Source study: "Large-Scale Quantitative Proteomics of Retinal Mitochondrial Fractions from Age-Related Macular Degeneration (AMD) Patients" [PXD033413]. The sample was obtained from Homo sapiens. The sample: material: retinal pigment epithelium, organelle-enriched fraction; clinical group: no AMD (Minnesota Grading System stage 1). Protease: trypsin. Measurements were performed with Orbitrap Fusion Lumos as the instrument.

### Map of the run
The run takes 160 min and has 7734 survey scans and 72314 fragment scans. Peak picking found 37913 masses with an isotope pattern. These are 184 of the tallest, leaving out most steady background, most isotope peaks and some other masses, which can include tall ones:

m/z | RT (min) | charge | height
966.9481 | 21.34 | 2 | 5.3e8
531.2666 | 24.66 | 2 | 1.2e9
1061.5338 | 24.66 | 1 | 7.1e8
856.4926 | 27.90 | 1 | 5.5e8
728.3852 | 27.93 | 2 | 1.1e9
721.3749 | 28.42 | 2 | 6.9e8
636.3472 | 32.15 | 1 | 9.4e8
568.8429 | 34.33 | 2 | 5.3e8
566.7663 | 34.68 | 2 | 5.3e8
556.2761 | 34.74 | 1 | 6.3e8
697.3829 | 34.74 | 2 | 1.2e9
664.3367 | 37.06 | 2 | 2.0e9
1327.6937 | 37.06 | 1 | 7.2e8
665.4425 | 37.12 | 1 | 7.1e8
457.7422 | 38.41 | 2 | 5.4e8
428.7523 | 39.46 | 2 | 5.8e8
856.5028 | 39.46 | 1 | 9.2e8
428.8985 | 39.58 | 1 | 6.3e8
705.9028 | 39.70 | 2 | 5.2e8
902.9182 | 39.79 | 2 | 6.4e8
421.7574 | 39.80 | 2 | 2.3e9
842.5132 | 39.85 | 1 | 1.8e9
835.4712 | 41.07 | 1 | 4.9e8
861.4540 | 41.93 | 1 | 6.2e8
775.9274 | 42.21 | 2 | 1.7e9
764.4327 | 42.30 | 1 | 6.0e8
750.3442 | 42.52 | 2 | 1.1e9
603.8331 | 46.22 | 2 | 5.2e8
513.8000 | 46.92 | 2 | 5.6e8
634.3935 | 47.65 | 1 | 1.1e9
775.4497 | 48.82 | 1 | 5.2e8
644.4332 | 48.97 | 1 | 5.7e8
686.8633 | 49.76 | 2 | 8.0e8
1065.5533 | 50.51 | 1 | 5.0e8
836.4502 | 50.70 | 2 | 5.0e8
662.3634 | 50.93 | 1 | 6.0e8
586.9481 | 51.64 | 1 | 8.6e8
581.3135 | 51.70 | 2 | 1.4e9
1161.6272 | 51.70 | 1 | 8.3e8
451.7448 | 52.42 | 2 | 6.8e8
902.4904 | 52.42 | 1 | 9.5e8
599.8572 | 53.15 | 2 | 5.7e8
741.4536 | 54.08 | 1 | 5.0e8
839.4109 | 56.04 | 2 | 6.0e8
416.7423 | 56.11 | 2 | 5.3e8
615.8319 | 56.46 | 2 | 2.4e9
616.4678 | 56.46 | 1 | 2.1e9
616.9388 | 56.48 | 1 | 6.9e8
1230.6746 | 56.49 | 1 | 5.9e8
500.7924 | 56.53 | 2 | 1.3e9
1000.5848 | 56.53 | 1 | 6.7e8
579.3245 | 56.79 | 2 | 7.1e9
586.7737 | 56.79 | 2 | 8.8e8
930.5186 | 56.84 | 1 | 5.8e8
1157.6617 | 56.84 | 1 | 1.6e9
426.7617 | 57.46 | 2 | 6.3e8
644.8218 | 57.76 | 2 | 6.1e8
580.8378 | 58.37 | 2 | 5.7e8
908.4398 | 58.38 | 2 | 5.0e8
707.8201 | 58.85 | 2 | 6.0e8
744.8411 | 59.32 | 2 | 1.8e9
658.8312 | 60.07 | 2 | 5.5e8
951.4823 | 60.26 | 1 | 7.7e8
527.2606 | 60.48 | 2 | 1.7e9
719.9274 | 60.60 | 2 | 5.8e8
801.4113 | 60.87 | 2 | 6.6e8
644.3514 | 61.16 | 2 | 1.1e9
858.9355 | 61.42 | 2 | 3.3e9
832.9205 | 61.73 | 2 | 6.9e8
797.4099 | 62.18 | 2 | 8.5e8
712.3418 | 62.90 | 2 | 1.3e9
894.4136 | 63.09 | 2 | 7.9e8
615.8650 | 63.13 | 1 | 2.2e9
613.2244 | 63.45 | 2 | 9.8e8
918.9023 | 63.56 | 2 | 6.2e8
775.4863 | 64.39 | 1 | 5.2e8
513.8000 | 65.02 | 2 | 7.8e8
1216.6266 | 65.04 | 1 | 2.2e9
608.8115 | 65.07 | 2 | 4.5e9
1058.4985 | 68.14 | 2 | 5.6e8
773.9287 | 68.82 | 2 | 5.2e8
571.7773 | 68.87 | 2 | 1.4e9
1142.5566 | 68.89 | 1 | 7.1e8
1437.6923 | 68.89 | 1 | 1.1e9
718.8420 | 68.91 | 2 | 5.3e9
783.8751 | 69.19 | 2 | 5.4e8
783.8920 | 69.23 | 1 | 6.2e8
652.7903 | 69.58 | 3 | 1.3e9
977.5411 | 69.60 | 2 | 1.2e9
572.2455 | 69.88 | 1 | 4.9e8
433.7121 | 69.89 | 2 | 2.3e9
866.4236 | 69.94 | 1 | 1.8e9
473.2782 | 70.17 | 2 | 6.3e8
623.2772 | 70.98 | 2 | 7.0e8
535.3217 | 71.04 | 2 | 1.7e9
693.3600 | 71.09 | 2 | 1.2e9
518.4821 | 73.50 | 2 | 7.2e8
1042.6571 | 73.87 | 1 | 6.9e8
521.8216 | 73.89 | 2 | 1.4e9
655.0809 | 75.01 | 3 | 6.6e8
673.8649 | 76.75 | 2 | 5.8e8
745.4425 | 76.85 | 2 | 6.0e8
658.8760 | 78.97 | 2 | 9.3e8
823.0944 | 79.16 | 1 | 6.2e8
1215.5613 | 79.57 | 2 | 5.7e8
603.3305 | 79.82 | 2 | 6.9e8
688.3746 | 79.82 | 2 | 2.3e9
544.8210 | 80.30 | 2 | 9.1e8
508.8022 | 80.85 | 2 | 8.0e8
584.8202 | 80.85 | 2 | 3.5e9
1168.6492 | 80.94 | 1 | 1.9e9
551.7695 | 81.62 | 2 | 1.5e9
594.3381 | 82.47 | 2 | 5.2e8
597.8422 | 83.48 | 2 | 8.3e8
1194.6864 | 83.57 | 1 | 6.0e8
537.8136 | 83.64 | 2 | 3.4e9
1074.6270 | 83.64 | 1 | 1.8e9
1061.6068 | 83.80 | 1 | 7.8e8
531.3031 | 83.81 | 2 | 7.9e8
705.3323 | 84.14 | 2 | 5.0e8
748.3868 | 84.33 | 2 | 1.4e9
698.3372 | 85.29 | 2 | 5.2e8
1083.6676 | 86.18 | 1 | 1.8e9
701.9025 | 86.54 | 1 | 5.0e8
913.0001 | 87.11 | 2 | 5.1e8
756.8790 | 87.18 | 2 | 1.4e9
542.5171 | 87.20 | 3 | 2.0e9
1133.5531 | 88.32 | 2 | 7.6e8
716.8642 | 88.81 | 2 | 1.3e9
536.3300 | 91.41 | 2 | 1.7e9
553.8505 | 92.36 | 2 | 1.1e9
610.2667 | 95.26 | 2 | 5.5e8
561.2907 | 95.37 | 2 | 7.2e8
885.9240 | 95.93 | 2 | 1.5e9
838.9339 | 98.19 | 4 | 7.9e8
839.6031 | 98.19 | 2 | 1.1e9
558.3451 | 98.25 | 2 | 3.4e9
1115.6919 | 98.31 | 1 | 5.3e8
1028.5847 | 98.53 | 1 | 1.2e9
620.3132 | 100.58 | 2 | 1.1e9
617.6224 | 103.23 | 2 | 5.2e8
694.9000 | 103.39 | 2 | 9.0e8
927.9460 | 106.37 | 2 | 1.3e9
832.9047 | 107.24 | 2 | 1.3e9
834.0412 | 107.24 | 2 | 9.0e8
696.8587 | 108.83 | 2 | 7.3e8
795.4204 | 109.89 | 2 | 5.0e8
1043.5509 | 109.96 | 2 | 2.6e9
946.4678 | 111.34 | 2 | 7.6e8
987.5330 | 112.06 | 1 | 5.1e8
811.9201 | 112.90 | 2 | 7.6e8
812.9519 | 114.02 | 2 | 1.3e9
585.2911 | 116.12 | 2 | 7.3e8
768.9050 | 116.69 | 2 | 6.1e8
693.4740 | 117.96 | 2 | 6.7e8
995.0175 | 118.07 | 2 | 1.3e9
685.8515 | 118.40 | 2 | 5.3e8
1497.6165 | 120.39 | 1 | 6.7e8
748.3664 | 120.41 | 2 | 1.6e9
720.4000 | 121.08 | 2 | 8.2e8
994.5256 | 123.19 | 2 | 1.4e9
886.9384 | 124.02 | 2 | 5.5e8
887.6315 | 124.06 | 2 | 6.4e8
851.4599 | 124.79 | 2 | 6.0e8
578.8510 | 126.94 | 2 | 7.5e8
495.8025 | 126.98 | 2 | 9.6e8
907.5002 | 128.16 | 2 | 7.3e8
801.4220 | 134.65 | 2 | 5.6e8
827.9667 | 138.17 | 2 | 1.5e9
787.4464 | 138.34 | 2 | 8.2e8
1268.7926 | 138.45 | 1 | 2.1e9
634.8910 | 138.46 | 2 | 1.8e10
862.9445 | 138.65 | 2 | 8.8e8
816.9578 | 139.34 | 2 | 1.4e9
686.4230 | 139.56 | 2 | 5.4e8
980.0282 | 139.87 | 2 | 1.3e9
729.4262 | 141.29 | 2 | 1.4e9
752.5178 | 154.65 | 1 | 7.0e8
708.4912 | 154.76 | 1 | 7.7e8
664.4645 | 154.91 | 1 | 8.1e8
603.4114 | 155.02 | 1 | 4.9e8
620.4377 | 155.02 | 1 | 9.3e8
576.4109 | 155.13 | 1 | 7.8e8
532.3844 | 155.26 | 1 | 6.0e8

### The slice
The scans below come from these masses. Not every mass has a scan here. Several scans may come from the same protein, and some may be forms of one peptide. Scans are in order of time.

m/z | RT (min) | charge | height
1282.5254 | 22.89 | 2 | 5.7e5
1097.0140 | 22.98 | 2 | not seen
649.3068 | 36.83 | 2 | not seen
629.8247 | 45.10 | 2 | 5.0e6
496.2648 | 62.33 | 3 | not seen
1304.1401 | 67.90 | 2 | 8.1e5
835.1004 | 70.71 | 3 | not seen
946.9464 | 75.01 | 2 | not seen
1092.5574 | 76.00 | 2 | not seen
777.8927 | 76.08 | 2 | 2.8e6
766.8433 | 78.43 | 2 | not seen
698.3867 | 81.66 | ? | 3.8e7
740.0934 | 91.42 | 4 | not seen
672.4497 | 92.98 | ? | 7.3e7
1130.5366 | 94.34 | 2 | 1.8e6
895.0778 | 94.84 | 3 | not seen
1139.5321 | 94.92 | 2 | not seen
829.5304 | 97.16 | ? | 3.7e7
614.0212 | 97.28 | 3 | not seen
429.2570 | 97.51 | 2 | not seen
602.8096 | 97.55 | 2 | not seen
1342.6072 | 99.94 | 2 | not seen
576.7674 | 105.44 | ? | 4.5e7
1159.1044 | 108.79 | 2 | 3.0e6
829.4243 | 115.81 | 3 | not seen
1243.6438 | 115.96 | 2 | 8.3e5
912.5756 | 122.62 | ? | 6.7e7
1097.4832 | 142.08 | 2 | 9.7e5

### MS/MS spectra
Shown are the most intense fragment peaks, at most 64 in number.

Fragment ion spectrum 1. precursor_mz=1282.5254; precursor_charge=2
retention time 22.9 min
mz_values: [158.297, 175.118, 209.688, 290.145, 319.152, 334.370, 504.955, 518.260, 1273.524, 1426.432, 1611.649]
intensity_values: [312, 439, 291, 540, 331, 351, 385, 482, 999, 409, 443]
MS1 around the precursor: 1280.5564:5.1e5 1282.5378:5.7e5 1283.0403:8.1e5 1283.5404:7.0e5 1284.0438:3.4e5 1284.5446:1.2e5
Matches:
* EGEAAGGDHETESTSDKETDIDDR, probability 0.60
Source protein: Phosphatidate cytidylyltransferase 1 (CDS1, Q92903), if the peptide is right
Marked peaks:
175.118  y1 +R
290.145  y2 +D
518.260  y4 +ID
1273.524  parent-H2O^2+

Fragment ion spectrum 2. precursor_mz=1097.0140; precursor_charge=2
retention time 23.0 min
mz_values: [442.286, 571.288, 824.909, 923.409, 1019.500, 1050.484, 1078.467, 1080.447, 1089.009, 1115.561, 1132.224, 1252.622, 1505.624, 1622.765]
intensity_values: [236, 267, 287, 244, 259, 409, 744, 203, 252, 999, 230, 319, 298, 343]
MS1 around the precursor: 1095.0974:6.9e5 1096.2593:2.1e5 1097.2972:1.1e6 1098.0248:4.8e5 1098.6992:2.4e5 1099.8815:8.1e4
Matches:
* SLC(+57.02)EQVSHHPPAAAHHAESK, probability 0.60
Source protein: Oxysterol-binding protein 1 (OSBP, P22059), if the peptide is right
Marked peaks:
571.288  y5
1115.561  y11
1252.622  y12 +H
1078.467  b9
1622.765  b15
923.409  b8-H2O
1050.484  a9

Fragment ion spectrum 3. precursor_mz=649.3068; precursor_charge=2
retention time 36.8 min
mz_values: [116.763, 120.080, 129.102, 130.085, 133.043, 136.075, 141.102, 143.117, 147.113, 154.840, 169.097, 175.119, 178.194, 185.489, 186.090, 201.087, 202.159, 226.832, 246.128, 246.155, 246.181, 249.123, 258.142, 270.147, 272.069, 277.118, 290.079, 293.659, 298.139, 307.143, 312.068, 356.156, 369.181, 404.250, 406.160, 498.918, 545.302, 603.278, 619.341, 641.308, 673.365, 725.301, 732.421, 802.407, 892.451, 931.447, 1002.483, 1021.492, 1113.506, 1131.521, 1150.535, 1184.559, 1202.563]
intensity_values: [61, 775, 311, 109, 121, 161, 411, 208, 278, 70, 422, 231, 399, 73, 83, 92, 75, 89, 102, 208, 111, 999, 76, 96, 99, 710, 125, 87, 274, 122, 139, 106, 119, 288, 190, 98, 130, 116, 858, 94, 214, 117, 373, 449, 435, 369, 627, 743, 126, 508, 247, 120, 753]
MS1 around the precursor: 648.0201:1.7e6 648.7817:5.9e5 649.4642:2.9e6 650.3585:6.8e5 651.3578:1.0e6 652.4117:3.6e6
Matches:
* FEEC(+57.02)ISQSAVK, probability 0.99
Source protein: Mitofusin-2 (MFN2, O95140) (or a close relative)
Marked peaks:
147.113  y1 +K
246.181  y2 +V
404.250  y4 +SA
619.341  y6 +SQ
732.421  y7 +I
892.451  y8 +C(+57.02)
1021.492  y9 +E
1150.535  y10 +E
277.118  b2 +FE
406.160  b3 +E
129.102  y1-H2O
130.085  y1-NH3
258.142  y5-NH3^2+
249.123  a2
272.069  int(EC(+57.02)-H2O)
290.079  int(EC(+57.02))
120.080  imm. F
133.043  imm. C(cam)

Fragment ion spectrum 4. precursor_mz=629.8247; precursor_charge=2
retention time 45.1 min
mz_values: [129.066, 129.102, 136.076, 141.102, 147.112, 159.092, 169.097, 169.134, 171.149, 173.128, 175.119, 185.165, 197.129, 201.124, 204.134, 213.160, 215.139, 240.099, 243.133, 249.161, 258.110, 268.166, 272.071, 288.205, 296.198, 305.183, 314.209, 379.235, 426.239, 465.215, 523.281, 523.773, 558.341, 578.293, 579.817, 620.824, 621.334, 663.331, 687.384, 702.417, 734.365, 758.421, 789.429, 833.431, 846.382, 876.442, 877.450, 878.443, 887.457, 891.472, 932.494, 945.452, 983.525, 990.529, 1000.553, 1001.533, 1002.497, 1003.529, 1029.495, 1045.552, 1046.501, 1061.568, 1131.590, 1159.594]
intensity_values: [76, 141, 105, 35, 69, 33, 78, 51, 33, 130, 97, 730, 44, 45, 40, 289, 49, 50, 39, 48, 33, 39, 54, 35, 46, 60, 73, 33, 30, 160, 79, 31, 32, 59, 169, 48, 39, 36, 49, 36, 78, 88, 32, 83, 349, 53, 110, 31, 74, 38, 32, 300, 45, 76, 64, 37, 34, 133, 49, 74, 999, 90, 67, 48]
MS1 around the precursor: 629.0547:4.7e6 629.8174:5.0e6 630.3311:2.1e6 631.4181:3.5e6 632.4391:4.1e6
Matches:
* VITVD(-18.01)GNIC(+57.02)TGK, probability 0.85
Source protein: NADH dehydrogenase [ubiquinone] 1 alpha subcomplex subunit 10, mitochondrial (NDUFA10, O95299)
Marked peaks:
147.112  y1 +K
204.134  y2 +G
305.183  y3 +T
465.215  y4 +C(+57.02)
578.293  y5 +I
846.382  y8 +D(-18.01)GN
945.452  y9 +V
1046.501  y10 +T
1159.594  y11 +I
213.160  b2 +VI
314.209  b3 +T
129.102  y1-H2O
296.198  b3-H2O
185.165  a2
620.824  parent-H2O^2+
173.128  int(TV-CO)
197.129  int(IT-H2O)
201.124  int(TV)
215.139  int(IT)

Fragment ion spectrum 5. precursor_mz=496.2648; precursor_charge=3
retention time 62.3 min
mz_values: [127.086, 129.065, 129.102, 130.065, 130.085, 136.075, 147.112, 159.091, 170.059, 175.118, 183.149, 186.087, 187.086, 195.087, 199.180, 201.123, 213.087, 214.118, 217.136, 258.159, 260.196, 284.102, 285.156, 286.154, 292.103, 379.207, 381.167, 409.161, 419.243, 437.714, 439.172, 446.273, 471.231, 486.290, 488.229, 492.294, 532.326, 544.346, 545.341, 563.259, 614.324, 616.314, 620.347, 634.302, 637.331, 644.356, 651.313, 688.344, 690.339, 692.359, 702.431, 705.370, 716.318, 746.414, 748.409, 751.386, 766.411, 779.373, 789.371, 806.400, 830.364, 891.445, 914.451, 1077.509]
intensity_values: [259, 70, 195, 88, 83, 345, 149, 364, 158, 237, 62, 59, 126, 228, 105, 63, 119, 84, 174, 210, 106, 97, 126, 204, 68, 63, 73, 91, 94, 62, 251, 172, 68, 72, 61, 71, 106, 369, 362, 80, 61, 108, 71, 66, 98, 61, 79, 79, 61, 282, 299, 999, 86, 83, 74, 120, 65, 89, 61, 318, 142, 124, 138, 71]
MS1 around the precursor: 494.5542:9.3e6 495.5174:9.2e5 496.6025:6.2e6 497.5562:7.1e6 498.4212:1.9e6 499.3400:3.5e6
Matches:
* YVHAMNNLGNILK, probability 0.90
Source protein: Protein O-mannosyl-transferase TMTC4 (TMTC4, Q5T4D3)
Marked peaks:
147.112  y1 +K
260.196  y2 +L
544.346  y5 +GNI
471.231  b4
716.318  b6 +MN
830.364  b7 +N
129.102  y1-H2O
130.085  y1-NH3
136.075  imm. Y
Looks chimeric with: VWC(+57.02)VASLR/2 at m/z 495.76, with y1 175.118, b2 286.154, y4 446.273, y5 545.341, y6 705.370, y7 891.445

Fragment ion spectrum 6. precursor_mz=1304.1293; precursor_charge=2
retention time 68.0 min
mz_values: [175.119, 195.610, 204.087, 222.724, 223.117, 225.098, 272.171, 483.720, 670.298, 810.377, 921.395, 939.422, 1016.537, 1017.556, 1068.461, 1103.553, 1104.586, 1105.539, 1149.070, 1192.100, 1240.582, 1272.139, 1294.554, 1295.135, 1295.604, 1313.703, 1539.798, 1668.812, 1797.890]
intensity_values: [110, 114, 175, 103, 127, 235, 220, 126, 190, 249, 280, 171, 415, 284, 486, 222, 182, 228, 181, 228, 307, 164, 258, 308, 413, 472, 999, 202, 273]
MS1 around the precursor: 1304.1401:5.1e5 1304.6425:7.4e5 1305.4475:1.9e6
Matches:
* SHSSPEGKEEPEPLSPELEYIPR, probability 0.90
Source protein: Isoform 2 of Probable thioesterase PNKD (PNKD, Q8N490-2) (or a close relative)
Marked peaks:
175.119  y1 +R
272.171  y2 +P
1016.537  y8
1103.553  y9 +S
1313.703  y11 +PL
1539.798  y13 +PE
1797.890  y15 +EE
1192.100  y21^2+
225.098  b2 +SH
810.377  b8
939.422  b9 +E
1068.461  b10 +E
1294.554  b12 +PE
921.395  b9-H2O
1295.135  parent-H2O^2+
1295.604  parent-NH3^2+

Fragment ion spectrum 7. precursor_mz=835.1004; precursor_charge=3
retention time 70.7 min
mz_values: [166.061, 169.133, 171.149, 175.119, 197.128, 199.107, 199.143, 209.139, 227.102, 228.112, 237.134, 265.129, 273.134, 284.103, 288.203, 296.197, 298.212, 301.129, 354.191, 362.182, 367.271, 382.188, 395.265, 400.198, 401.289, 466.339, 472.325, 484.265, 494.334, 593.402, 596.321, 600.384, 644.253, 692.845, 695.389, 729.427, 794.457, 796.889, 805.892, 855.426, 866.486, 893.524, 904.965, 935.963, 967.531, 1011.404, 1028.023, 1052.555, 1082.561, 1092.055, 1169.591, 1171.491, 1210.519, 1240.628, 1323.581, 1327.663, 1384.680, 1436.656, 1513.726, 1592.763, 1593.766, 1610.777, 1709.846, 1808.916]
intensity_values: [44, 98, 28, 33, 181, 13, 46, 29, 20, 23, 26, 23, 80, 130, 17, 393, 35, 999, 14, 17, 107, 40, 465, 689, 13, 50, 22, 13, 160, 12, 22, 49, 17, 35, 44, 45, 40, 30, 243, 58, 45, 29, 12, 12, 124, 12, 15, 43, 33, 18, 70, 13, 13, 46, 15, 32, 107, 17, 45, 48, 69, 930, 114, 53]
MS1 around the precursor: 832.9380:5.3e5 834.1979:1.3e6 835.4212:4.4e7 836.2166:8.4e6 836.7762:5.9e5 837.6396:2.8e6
Matches:
* YHVPVVVVPEGSASDTHEQAILR, probability 0.99
Source protein: Dolichyl-diphosphooligosaccharide--protein glycosyltransferase subunit 2 (RPN2, P04844)
Marked peaks:
175.119  y1 +R
288.203  y2 +L
401.289  y3 +I
472.325  y4 +A
600.384  y5 +Q
729.427  y6 +E
866.486  y7 +H
967.531  y8 +T
484.265  y8^2+
1082.561  y9 +D
1169.591  y10 +S
1240.628  y11 +A
1327.663  y12 +S
1384.680  y13 +G
692.845  y13^2+
1513.726  y14 +E
1610.777  y15 +P
805.892  y15^2+
1709.846  y16 +V
855.426  y16^2+
1808.916  y17 +V
904.965  y17^2+
1052.555  y20^2+ +PVV
301.129  b2 +YH
400.198  b3 +V
596.321  b5 +PV
695.389  b6 +V
794.457  b7 +V
893.524  b8 +V
1592.763  y15-H2O
796.889  y15-H2O^2+
382.188  b3-H2O
273.134  a2
169.133  int(VP-CO)
171.149  int(VV-CO)
197.128  int(VP)
199.107  int(PE-CO)
199.143  int(VV)
209.139  int(HV-CO)
227.102  int(PE)
237.134  int(HV)
296.197  int(VPV)
298.212  int(VVV)
395.265  int(VPVV)
494.334  int(PVVVV)
1593.766  y15-H2O M+1

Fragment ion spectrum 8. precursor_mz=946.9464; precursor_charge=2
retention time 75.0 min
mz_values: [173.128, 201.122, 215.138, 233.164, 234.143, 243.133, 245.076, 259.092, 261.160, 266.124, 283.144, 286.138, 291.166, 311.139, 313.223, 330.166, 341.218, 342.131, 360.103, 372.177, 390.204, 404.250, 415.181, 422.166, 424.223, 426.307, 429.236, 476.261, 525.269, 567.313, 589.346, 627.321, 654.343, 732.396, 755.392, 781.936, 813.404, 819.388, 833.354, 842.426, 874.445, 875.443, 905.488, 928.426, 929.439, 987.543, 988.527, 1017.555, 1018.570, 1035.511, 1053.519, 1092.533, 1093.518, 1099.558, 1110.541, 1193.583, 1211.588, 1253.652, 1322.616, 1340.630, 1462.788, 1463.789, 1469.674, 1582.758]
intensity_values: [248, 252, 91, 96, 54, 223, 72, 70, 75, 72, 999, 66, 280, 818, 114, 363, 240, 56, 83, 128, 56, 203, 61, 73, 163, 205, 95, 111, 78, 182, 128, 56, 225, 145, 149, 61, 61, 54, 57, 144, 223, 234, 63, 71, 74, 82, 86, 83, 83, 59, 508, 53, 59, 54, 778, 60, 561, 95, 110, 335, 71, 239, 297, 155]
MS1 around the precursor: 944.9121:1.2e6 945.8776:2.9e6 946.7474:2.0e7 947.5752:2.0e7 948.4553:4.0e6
Matches:
* YFLEETGPNSTSYLGSK, probability 0.99
Source protein: Malonyl-CoA decarboxylase, mitochondrial (MLYCD, O95822)
Marked peaks:
234.143  y2 +SK
291.166  y3 +G
404.250  y4 +L
567.313  y5 +Y
654.343  y6 +S
755.392  y7 +T
842.426  y8 +S
1053.519  y10 +PN
1110.541  y11 +G
1211.588  y12 +T
1340.630  y13 +E
1469.674  y14 +E
1582.758  y15 +L
311.139  b2 +YF
424.223  b3 +L
1035.511  y10-H2O
1092.533  y11-H2O
1093.518  y11-NH3
1193.583  y12-H2O
1322.616  y13-H2O
283.144  a2
215.138  int(LE-CO)
233.164  int(FL-CO)
243.133  int(LE)
259.092  int(EE)
261.160  int(FL)
372.177  int(LEE)
390.204  int(FLE)
Looks chimeric with: TVEVPIHQLPASMNNLK/2 at m/z 946.01, with b2 201.122, b3 330.166, b4 429.236, y8 874.445, y13 1462.788

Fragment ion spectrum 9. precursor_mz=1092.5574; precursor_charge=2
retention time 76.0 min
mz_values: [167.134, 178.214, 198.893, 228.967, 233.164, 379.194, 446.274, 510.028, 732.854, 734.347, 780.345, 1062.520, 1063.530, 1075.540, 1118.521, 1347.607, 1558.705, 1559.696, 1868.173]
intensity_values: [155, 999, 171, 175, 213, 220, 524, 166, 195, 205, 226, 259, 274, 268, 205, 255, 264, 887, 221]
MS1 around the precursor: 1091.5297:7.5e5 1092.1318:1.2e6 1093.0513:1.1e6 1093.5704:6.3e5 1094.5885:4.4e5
Matches:
* KYSPGYNTEVGDKWIWLK, probability 0.60
Source protein: NADH dehydrogenase [ubiquinone] 1 alpha subcomplex subunit 10, mitochondrial (NDUFA10, O95299), if the peptide is right
Marked peaks:
446.274  y3 +WLK
379.194  b3 +KYS

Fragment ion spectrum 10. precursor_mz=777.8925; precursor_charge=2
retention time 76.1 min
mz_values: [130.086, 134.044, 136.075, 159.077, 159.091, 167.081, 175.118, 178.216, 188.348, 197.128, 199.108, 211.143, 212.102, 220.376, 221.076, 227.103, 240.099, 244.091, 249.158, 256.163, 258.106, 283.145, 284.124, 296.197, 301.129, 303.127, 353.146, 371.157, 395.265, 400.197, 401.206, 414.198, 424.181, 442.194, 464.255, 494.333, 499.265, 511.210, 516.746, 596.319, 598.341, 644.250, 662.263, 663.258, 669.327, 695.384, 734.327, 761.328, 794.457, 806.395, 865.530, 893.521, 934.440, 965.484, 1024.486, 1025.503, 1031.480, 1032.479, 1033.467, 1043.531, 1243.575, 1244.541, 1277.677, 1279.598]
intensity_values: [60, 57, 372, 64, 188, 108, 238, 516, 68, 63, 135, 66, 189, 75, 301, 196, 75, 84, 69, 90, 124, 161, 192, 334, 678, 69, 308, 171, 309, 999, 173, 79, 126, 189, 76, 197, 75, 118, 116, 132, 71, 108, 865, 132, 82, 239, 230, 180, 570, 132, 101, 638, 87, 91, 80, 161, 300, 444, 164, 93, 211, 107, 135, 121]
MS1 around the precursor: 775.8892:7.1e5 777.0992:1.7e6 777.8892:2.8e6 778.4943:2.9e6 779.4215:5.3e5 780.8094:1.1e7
Against scan 7, this peptide measures about 948.51 Da lighter. Shared peaks include scan 7's b2, b3, b5, b6, b7 and b8. Shifted by that mass: scan 7's y10 to 221.076 (y2 here), y15 to 662.263 (y7 here), y16 to 761.328 (y8 here).
Matches:
* YHVPVVVVPEGSASD, probability 0.99
Source protein: Dolichyl-diphosphooligosaccharide--protein glycosyltransferase subunit 2 (RPN2, P04844)
Marked peaks:
134.044  y1 +D
221.076  y2 +S
662.263  y7
761.328  y8 +V
301.129  b2 +YH
400.197  b3 +V
596.319  b5 +PV
695.384  b6 +V
794.457  b7 +V
893.521  b8 +V
644.250  y7-H2O
865.530  a8
284.124  int(PEG)
296.197  int(VPV)
303.127  int(GSAS)
371.157  int(PEGS)
395.265  int(VPVV)
442.194  int(PEGSA)
494.333  int(PVVVV)
136.075  imm. Y

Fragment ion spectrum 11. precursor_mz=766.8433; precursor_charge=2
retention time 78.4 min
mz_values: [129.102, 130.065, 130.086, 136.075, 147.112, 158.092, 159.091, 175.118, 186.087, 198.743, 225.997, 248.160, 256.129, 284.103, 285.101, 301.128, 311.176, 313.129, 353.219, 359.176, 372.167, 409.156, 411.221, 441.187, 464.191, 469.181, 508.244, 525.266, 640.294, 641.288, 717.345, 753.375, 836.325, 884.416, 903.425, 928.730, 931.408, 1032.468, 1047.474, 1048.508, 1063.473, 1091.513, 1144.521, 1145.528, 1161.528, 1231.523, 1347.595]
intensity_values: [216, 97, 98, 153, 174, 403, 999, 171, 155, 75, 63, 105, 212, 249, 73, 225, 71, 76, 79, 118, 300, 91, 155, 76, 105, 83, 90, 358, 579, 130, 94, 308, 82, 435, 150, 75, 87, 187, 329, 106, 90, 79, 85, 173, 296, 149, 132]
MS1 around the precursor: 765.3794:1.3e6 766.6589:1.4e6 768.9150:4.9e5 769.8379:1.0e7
Matches:
* NAWNYMLN(+0.98)NYTK, probability 0.95
Source protein: Methylsterol monooxygenase 1 (MSMO1, Q15800)
Marked peaks:
147.112  y1 +K
248.160  y2 +T
411.221  y3 +Y
525.266  y4 +N
640.294  y5 +N(+0.98)
753.375  y6 +L
884.416  y7 +M
1047.474  y8 +Y
1161.528  y9 +N
1347.595  y10 +W
186.087  b2 +NA
372.167  b3 +W
129.102  y1-H2O
130.086  y1-NH3
508.244  y4-NH3
469.181  b4-NH3
158.092  a2
301.128  int(WN)
409.156  int(NYM)
464.191  int(WNY)
136.075  imm. Y
159.091  imm. W

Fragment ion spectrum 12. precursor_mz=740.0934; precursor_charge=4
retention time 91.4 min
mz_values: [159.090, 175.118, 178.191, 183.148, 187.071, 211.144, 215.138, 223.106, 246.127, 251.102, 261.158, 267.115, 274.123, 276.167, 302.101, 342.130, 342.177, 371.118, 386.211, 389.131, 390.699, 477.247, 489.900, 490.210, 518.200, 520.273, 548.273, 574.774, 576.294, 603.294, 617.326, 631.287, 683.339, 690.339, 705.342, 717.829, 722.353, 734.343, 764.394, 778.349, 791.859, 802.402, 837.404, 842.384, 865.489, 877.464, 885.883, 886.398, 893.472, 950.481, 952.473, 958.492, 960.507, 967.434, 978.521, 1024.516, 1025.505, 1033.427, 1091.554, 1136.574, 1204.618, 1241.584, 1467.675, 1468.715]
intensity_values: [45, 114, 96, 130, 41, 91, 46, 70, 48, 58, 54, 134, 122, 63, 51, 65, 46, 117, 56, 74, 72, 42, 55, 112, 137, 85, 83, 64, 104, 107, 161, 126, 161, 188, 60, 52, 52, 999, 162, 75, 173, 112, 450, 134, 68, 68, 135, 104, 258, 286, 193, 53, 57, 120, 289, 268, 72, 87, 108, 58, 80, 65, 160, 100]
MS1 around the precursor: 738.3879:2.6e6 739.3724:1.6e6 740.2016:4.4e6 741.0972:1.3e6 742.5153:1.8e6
Matches:
* YKVEYPIMYSTDPEN(-17.03)GHIFNC(+57.02)IQR, probability 0.70
Source protein: Glutathione S-transferase 3, mitochondrial (MGST3, O14880), if the peptide is right
Marked peaks:
175.118  y1 +R
576.294  y4 +C(+57.02)IQ
690.339  y5 +N
837.404  y6 +F
950.481  y7 +I
1241.584  y10 +N(-17.03)GH
1467.675  y12 +PE
734.343  y12^2+
489.900  y12^3+
791.859  y13^2+ +D
842.384  y14^2+ +T
885.883  y15^2+ +S
967.434  y16^2+ +Y
520.273  b4
683.339  b5 +Y
342.177  b5^2+
390.699  b6^2+ +P
893.472  b7 +I
1024.516  b8 +M
183.148  int(PI-CO)
211.144  int(PI)
223.106  int(YS-CO)
246.127  int(C(+57.02)I-CO)
251.102  int(YS)
261.158  int(IF)
274.123  int(C(+57.02)I)
342.130  int(DPE)
518.200  int(PEN(-17.03)GH)
631.287  int(PEN(-17.03)GHI)

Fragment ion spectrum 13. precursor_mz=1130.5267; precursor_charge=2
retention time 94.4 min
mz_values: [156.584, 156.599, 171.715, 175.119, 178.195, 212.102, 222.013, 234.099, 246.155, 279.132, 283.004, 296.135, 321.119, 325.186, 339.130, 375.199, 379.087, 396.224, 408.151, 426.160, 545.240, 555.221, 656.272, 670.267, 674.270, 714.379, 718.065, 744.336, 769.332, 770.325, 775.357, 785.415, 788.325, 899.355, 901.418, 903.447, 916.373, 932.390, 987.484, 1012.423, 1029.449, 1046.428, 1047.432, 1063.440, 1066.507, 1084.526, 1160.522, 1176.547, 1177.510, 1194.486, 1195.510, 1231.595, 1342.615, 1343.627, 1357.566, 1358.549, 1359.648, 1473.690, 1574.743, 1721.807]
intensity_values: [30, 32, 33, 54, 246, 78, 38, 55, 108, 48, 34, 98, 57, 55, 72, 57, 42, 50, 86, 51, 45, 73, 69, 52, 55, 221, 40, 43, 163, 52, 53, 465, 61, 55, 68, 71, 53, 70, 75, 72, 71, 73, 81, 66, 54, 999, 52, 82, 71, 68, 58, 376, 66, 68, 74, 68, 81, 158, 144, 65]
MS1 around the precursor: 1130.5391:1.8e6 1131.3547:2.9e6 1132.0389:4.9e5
Matches:
* LPD(-18.01)GSSFTNQFPSDAPLEEAR, probability 0.55
* LPDGS(-18.01)SFTNQFPSDAPLEEAR, probability 0.15
* LPDGSS(-18.01)FTNQFPSDAPLEEAR, probability 0.15
Positional isomers that this scan does not fully resolve.
Source protein: UBX domain-containing protein 4 (UBXN4, Q92575)
Marked peaks (first sequence):
175.119  y1 +R
246.155  y2 +A
375.199  y3 +E
714.379  y6 +PLE
785.415  y7 +A
987.484  y9 +SD
1084.526  y10 +P
1231.595  y11 +F
1359.648  y12 +Q
1473.690  y13 +N
1574.743  y14 +T
1721.807  y15 +F
1066.507  y10-H2O
1342.615  b13-H2O
339.130  int(PD(-18.01)GS)
426.160  int(PD(-18.01)GSS)
1343.627  b13-H2O M+1

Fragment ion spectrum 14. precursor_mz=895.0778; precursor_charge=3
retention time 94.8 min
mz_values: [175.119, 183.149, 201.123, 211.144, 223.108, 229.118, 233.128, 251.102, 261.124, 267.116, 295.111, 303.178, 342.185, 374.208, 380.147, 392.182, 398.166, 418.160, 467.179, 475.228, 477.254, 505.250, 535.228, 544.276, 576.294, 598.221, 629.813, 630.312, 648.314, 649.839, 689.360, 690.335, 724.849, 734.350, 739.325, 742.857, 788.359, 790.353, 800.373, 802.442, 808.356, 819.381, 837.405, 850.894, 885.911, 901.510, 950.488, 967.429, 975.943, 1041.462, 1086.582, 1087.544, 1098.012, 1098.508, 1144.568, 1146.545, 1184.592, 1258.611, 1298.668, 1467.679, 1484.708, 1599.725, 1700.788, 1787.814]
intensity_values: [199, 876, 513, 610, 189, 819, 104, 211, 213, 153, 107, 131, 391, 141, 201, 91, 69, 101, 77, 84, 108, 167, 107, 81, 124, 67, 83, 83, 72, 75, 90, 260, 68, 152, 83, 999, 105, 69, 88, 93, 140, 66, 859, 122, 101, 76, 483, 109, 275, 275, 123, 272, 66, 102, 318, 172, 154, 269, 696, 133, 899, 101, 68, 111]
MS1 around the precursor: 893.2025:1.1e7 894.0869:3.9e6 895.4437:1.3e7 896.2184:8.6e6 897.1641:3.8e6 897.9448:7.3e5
Matches:
* VEYPIMYSTDPENGHIFNC(+57.02)IQR, probability 0.99
Source protein: Glutathione S-transferase 3, mitochondrial (MGST3, O14880)
Marked peaks:
175.119  y1 +R
303.178  y2 +Q
576.294  y4 +C(+57.02)I
690.335  y5 +N
837.405  y6 +F
950.488  y7 +I
1087.544  y8 +H
544.276  y8^2+
1144.568  y9 +G
1258.611  y10 +N
629.813  y10^2+
1484.708  y12 +PE
742.857  y12^2+
1599.725  y13 +D
800.373  y13^2+
1700.788  y14 +T
850.894  y14^2+
1787.814  y15 +S
975.943  y16^2+ +Y
1041.462  y17^2+ +M
1098.012  y18^2+ +I
229.118  b2 +VE
392.182  b3 +Y
1467.679  y12-NH3
734.350  y12-NH3^2+
967.429  y16-NH3^2+
201.123  a2
183.149  int(PI-CO)
211.144  int(PI)
223.108  int(YS-CO)
233.128  int(YP-CO)
251.102  int(YS)
261.124  int(YP)
267.116  int(MY-CO)
295.111  int(MY)
342.185  int(PIM)
374.208  int(YPI)
398.166  int(PENG)
467.179  int(YSTD)
505.250  int(YPIM)
535.228  int(PENGH)
648.314  int(PENGHI)
630.312  y10^2+ M+1
1098.508  y18^2+ M+1

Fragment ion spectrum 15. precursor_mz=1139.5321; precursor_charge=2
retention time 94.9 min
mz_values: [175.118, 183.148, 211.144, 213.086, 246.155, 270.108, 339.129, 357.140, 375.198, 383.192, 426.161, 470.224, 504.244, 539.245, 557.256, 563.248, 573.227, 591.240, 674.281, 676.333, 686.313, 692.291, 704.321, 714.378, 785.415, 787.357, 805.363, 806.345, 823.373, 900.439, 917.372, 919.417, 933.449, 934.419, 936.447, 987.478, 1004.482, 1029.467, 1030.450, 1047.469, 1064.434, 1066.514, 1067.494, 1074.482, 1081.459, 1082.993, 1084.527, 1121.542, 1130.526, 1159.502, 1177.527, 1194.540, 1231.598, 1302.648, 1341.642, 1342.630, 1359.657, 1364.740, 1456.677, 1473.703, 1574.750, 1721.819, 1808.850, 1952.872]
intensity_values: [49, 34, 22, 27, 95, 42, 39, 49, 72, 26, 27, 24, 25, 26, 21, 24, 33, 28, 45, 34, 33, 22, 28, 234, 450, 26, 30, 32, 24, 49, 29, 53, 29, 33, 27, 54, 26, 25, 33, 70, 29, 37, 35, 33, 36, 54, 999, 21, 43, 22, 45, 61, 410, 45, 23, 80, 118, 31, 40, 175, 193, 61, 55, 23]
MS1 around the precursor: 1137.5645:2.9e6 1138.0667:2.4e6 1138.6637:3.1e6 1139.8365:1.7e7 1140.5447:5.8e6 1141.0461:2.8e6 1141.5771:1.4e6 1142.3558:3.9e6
Matches:
* LPDGSSFTNQFPSDAPLEEAR, probability 0.99
Source protein: UBX domain-containing protein 4 (UBXN4, Q92575)
Marked peaks:
175.118  y1 +R
246.155  y2 +A
375.198  y3 +E
504.244  y4 +E
714.378  y6 +PL
785.415  y7 +A
900.439  y8 +D
987.478  y9 +S
1084.527  y10 +P
1231.598  y11 +F
1359.657  y12 +Q
1473.703  y13 +N
1574.750  y14 +T
1721.819  y15 +F
1808.850  y16 +S
1952.872  y18 +GS
1082.993  y20^2+ +PD
211.144  b2 +LP
383.192  b4 +DG
470.224  b5 +S
557.256  b6 +S
704.321  b7 +F
805.363  b8 +T
919.417  b9 +N
1047.469  b10 +Q
1194.540  b11 +F
1066.514  y10-H2O
1067.494  y10-NH3
1341.642  y12-H2O
1342.630  y12-NH3
1456.677  y13-NH3
1074.482  y20-NH3^2+
539.245  b6-H2O
686.313  b7-H2O
787.357  b8-H2O
1029.467  b10-H2O
1030.450  b10-NH3
1177.527  b11-NH3
183.148  a2
676.333  a7
1130.526  parent-H2O^2+
213.086  int(PD)
270.108  int(PDG)
357.140  int(PDGS)
591.240  int(PDGSSF)

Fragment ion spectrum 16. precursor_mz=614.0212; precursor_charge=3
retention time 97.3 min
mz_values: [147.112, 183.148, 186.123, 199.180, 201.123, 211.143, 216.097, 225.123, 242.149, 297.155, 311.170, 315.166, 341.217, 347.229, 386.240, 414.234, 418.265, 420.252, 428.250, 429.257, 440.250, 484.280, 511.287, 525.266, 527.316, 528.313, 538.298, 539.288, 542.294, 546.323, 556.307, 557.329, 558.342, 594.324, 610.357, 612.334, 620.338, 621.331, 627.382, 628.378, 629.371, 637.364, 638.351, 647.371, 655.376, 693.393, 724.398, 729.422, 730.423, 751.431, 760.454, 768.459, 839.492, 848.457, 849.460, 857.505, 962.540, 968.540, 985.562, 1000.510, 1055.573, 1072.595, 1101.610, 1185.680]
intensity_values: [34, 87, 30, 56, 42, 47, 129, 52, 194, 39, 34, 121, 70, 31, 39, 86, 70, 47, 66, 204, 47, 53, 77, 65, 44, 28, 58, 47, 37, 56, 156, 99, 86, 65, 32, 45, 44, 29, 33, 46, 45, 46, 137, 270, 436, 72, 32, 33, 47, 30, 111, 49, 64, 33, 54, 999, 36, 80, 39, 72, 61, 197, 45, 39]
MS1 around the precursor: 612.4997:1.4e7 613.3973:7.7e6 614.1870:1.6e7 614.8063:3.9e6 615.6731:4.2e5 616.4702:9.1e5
Matches:
* LQVTNVLSQPLTQATVK, probability 0.99
Source protein: Dolichyl-diphosphooligosaccharide--protein glycosyltransferase subunit 2 (RPN2, P04844)
Marked peaks:
147.112  y1 +K
347.229  y3 +TV
418.265  y4 +A
546.323  y5 +Q
647.371  y6 +T
760.454  y7 +L
857.505  y8 +P
429.257  y8^2+
985.562  y9 +Q
1072.595  y10 +S
1185.680  y11 +L
242.149  b2 +LQ
341.217  b3 +V
556.307  b5 +TN
655.376  b6 +V
768.459  b7 +L
201.123  y4-NH3^2+
528.313  y5-H2O
839.492  y8-H2O
420.252  y8-H2O^2+
968.540  y9-NH3
484.280  y9-H2O^2+
1055.573  y10-NH3
225.123  b2-NH3
538.298  b5-H2O
637.364  b6-H2O
638.351  b6-NH3
751.431  b7-NH3
627.382  a6
183.148  int(PL-CO)
211.143  int(PL)
216.097  int(TN)
297.155  int(VTN-H2O)
315.166  int(VTN)
414.234  int(VTNV)
428.250  int(TNVL)
440.250  int(QPLT)
511.287  int(PLTQA)
612.334  int(PLTQAT)

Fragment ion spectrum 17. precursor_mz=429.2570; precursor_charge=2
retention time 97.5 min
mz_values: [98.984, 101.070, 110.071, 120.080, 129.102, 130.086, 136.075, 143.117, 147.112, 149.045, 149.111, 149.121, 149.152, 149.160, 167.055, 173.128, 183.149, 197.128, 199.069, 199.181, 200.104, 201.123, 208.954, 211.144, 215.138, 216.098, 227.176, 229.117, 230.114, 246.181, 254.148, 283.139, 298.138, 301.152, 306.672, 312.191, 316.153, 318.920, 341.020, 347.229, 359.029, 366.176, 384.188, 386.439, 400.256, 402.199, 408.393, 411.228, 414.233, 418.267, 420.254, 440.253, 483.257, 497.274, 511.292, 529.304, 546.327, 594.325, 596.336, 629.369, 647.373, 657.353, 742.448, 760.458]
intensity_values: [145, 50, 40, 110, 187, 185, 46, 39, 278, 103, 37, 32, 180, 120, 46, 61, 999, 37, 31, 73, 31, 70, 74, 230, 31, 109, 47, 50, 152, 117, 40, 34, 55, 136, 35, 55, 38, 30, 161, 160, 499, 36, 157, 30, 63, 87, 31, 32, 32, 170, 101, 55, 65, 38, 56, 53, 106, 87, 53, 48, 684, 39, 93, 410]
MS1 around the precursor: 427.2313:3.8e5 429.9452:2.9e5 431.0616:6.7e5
Compared with scan 16, this peptide measures about 982.54 Da lighter. Recurring here: that scan's y1, y3, y4, y5, y6 and y7.
Matches:
* PLTQATVK, probability 0.99
Source protein: Dolichyl-diphosphooligosaccharide--protein glycosyltransferase subunit 2 (RPN2, P04844)
Marked peaks:
147.112  y1 +K
246.181  y2 +V
347.229  y3 +T
418.267  y4 +A
546.327  y5 +Q
647.373  y6 +T
760.458  y7 +L
211.144  b2 +PL
312.191  b3 +T
440.253  b4 +Q
511.292  b5 +A
129.102  y1-H2O
130.086  y1-NH3
400.256  y4-H2O
201.123  y4-NH3^2+
529.304  y5-NH3
629.369  y6-H2O
742.448  y7-H2O
594.325  b6-H2O
183.149  a2
420.254  parent-H2O^2+
197.128  int(LT-H2O)
200.104  int(QA)
215.138  int(LT)
230.114  int(TQ)
283.139  int(TQA-H2O)
301.152  int(TQA)
402.199  int(TQAT)
414.233  int(LTQA)
101.070  imm. Q

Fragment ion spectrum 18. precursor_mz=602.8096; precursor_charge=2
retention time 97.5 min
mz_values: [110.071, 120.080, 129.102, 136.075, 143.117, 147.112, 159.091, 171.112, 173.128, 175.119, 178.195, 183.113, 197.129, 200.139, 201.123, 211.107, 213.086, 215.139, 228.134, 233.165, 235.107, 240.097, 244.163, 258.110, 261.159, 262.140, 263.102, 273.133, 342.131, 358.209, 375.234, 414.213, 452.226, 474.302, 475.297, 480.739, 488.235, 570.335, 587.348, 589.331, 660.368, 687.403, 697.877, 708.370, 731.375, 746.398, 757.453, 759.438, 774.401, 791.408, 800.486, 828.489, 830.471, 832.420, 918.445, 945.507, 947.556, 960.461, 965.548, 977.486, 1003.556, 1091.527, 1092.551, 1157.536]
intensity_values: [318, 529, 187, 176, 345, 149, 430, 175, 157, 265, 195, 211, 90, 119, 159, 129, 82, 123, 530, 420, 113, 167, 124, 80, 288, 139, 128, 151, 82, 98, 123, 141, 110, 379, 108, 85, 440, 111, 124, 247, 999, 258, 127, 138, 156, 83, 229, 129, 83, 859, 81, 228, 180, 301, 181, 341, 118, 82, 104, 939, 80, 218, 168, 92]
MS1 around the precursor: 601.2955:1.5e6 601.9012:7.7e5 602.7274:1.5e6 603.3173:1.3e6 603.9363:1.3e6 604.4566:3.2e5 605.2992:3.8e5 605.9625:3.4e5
Matches:
* INWMADVSLR, probability 0.99
Source protein: Malonyl-CoA decarboxylase, mitochondrial (MLYCD, O95822)
Marked peaks:
175.119  y1 +R
375.234  y3 +SL
474.302  y4 +V
589.331  y5 +D
660.368  y6 +A
791.408  y7 +M
977.486  y8 +W
1091.527  y9 +N
228.134  b2 +IN
414.213  b3 +W
358.209  y3-NH3
960.461  y8-NH3
211.107  b2-NH3
200.139  a2
159.091  imm. W
Looks chimeric with: AVLSAEQLRDEEVHAGLGELLR/4 at m/z 602.07, with b2 171.112, y5 587.348, y7 757.453, y8 828.489, y9 965.548

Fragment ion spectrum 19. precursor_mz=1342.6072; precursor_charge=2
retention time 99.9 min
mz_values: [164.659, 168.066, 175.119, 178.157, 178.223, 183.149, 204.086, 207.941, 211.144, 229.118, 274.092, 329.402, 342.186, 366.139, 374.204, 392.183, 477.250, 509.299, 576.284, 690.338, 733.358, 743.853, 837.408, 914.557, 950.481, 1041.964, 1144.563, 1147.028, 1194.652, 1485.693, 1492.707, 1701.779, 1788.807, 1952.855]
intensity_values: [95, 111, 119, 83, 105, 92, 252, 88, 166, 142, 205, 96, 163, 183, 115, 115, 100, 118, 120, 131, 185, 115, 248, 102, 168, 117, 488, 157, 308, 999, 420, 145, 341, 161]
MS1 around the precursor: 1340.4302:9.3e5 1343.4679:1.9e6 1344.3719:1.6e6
Compared with scan 14, this peptide measures about 0.99 Da heavier. Shared peaks include that scan's b2, b3, y1, y4, y5, y6, y7 and y9. Moved by the same mass, divided by the ion's charge: that scan's y12 to 1485.693, y14 to 1701.779, y15 to 1788.807, y17^2+ to 1041.964.
Matches:
* VEYPIMYSTDPEN(+0.98)GHIFNC(+57.02)IQR, probability 0.98
Source protein: Glutathione S-transferase 3, mitochondrial (MGST3, O14880)
Marked peaks:
175.119  y1 +R
576.284  y4 +C(+57.02)IQ
690.338  y5 +N
837.408  y6 +F
950.481  y7 +I
1144.563  y9 +GH
1485.693  y12 +PEN(+0.98)
1701.779  y14 +TD
1788.807  y15 +S
1041.964  y17^2+ +MY
1147.028  y19^2+ +PI
229.118  b2 +VE
392.183  b3 +Y
733.358  b6 +PIM
183.149  int(PI-CO)
211.144  int(PI)
342.186  int(PIM)

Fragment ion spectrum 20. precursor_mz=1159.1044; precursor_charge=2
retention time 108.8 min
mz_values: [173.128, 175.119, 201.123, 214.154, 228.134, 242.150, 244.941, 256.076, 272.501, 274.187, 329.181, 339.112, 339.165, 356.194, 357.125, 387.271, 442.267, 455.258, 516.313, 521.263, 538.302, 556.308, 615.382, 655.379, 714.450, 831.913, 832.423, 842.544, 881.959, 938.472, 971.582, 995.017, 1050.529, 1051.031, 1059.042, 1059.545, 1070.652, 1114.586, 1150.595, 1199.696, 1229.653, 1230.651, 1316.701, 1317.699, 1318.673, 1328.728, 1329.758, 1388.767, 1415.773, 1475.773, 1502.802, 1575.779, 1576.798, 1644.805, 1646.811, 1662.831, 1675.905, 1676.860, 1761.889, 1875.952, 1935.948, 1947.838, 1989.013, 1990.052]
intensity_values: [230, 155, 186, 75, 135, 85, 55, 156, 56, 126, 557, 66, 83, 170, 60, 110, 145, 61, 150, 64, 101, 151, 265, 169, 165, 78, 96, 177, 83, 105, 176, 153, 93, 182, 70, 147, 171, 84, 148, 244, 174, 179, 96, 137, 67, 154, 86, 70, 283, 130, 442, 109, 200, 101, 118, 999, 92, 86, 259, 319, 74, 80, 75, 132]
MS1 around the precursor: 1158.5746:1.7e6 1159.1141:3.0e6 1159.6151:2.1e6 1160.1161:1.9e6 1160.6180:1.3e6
Matches:
* TVQLNVC(+57.02)SSEEVEKVVEIVR, probability 0.99
Source protein: D-beta-hydroxybutyrate dehydrogenase, mitochondrial (BDH1, Q02338)
Marked peaks:
175.119  y1 +R
274.187  y2 +V
387.271  y3 +I
516.313  y4 +E
615.382  y5 +V
714.450  y6 +V
842.544  y7 +K
971.582  y8 +E
1070.652  y9 +V
1199.696  y10 +E
1328.728  y11 +E
1415.773  y12 +S
1502.802  y13 +S
1662.831  y14 +C(+57.02)
831.913  y14^2+
1761.889  y15 +V
1875.952  y16 +N
938.472  y16^2+
1989.013  y17 +L
995.017  y17^2+
1059.042  y18^2+ +Q
201.123  b2 +TV
329.181  b3 +Q
442.267  b4 +L
556.308  b5 +N
655.379  b6 +V
1050.529  y18-NH3^2+
538.302  b5-H2O
173.128  a2
1150.595  parent-NH3^2+
214.154  int(QL-CO)
228.134  int(VQ)
242.150  int(QL)
356.194  int(QLN)
455.258  int(VQLN)
1051.031  y18-NH3^2+ M+1
1059.545  y18^2+ M+1

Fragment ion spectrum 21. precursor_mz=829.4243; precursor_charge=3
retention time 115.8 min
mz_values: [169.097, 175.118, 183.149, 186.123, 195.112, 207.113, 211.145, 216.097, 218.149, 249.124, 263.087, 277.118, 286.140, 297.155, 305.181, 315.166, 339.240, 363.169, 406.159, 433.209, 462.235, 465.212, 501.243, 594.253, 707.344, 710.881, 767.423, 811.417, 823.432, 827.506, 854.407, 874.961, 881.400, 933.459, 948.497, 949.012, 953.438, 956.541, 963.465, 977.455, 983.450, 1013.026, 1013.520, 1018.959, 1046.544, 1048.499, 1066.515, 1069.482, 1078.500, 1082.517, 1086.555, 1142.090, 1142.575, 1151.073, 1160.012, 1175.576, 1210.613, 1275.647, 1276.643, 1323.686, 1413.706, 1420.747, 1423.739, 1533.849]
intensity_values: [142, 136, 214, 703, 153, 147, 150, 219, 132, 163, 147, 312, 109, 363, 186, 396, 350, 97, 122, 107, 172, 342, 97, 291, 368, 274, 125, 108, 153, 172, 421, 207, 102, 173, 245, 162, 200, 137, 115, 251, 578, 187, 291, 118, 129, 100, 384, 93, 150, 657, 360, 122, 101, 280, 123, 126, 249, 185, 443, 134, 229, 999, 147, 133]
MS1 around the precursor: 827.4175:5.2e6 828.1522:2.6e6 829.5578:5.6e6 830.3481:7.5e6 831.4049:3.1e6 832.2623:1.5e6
Matches:
* GKEFEFSQLPLKVEFLEC(+57.02)SAK, probability 0.99
Source protein: Signal recognition particle receptor subunit beta (SRPRB, Q9Y5M8)
Marked peaks:
218.149  y2 +AK
305.181  y3 +S
465.212  y4 +C(+57.02)
594.253  y5 +E
707.344  y6 +L
854.407  y7 +F
983.450  y8 +E
1082.517  y9 +V
1210.613  y10 +K
1323.686  y11 +L
1420.747  y12 +P
710.881  y12^2+
1533.849  y13 +L
767.423  y13^2+
874.961  y15^2+ +SQ
948.497  y16^2+ +F
1013.026  y17^2+ +E
1086.555  y18^2+ +F
1151.073  y19^2+ +E
186.123  b2 +GK
315.166  b3 +E
462.235  b4 +F
953.438  b8
1066.515  b9 +L
1276.643  b11 +PL
1142.575  y19-NH3^2+
169.097  b2-NH3
297.155  b3-H2O
1048.499  b9-H2O
823.432  parent-H2O^3+
183.149  int(LP-CO)
211.145  int(LP)
216.097  int(SQ)
249.124  int(EF-CO)
277.118  int(EF)
339.240  int(PLK)
363.169  int(FSQ)
406.159  int(EFE)
1013.520  y17^2+ M+1

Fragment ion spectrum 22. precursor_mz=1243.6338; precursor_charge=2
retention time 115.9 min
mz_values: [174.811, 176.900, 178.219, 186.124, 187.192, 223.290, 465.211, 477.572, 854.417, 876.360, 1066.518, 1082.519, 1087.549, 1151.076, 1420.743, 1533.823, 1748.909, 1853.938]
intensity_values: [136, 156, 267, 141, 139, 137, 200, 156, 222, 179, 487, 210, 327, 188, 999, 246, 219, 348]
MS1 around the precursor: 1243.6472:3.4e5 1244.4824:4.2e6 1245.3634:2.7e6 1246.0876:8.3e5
The same neutral mass as scan 21, in a different charge state and at about the same time. The peaks in common include that scan's b2, b9, y4, y7, y9, y12, y13 and y19^2+.
Matches:
* GKEFEFSQLPLKVEFLEC(+57.02)SAK, probability 0.90
Source protein: Signal recognition particle receptor subunit beta (SRPRB, Q9Y5M8)
Marked peaks:
465.211  y4
854.417  y7 +FLE
1082.519  y9 +VE
1420.743  y12 +PLK
1533.823  y13 +L
1748.909  y15 +SQ
1151.076  y19^2+
186.124  b2 +GK
1066.518  b9

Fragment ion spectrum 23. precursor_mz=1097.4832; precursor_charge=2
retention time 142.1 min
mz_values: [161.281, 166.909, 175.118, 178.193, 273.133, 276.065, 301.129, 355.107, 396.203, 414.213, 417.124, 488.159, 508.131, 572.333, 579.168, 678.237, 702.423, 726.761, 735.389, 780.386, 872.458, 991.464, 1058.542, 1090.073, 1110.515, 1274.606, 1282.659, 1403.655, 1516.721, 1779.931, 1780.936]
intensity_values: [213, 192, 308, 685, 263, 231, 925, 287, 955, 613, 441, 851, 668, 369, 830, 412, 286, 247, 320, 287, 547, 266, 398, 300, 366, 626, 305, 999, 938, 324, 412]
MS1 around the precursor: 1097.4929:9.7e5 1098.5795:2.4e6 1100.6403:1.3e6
Matches:
* C(+39.99)FGC(+57.02)AVIEDTWHYFLHR, probability 0.70
Source protein: Methylsterol monooxygenase 1 (MSMO1, Q15800), if the peptide is right
Marked peaks:
175.118  y1 +R
572.333  y4 +FLH
735.389  y5 +Y
872.458  y6 +H
1058.542  y7 +W
1274.606  y9 +DT
1403.655  y10 +E
1516.721  y11 +I
508.131  b4
579.168  b5 +A
678.237  b6 +V
273.133  int(HY-CO)
301.129  int(HY)

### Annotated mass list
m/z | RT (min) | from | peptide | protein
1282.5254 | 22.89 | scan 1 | EGEAAGGDHETESTSDKETDIDDR (uncertain) | CDS1, if the peptide is right
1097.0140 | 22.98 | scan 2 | SLC(+57.02)EQVSHHPPAAAHHAESK (uncertain) | OSBP, if the peptide is right
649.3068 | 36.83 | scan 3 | FEEC(+57.02)ISQSAVK | MFN2 (or a close relative)
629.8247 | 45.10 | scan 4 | VITVD(-18.01)GNIC(+57.02)TGK | NDUFA10
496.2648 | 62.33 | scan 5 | YVHAMNNLGNILK | TMTC4
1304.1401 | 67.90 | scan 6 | SHSSPEGKEEPEPLSPELEYIPR | PNKD (or a close relative)
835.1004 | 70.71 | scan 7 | YHVPVVVVPEGSASDTHEQAILR | RPN2
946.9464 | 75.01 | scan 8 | YFLEETGPNSTSYLGSK | MLYCD
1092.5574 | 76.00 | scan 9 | KYSPGYNTEVGDKWIWLK (uncertain) | NDUFA10, if the peptide is right
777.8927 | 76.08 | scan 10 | YHVPVVVVPEGSASD | RPN2
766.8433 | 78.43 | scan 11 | NAWNYMLN(+0.98)NYTK | MSMO1
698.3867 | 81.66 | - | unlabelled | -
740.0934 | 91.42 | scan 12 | YKVEYPIMYSTDPEN(-17.03)GHIFNC(+57.02)IQR (uncertain) | MGST3, if the peptide is right
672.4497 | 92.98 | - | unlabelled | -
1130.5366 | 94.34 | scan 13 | LPD(-18.01)GSSFTNQFPSDAPLEEAR (site uncertain) | UBXN4
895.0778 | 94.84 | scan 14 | VEYPIMYSTDPENGHIFNC(+57.02)IQR | MGST3
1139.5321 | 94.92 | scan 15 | LPDGSSFTNQFPSDAPLEEAR | UBXN4
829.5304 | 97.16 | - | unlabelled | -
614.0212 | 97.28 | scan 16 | LQVTNVLSQPLTQATVK | RPN2
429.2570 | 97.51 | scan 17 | PLTQATVK | RPN2
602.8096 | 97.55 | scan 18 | INWMADVSLR | MLYCD
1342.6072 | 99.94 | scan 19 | VEYPIMYSTDPEN(+0.98)GHIFNC(+57.02)IQR | MGST3
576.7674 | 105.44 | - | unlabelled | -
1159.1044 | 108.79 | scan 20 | TVQLNVC(+57.02)SSEEVEKVVEIVR | BDH1
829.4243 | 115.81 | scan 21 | GKEFEFSQLPLKVEFLEC(+57.02)SAK | SRPRB
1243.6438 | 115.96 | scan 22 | GKEFEFSQLPLKVEFLEC(+57.02)SAK | SRPRB
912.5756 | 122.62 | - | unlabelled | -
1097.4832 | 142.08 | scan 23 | C(+39.99)FGC(+57.02)AVIEDTWHYFLHR (uncertain) | MSMO1, if the peptide is right

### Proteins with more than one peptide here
- Scans 7, 10, 16 and 17: 4 peptides of Dolichyl-diphosphooligosaccharide--protein glycosyltransferase subunit 2 (RPN2, P04844). These scans cover residues 267-306 of its 631 residues.
- Scans 8 and 18: 2 peptides of Malonyl-CoA decarboxylase, mitochondrial (MLYCD, O95822). These scans cover residues 433-442 and 456-472 of its 493 residues.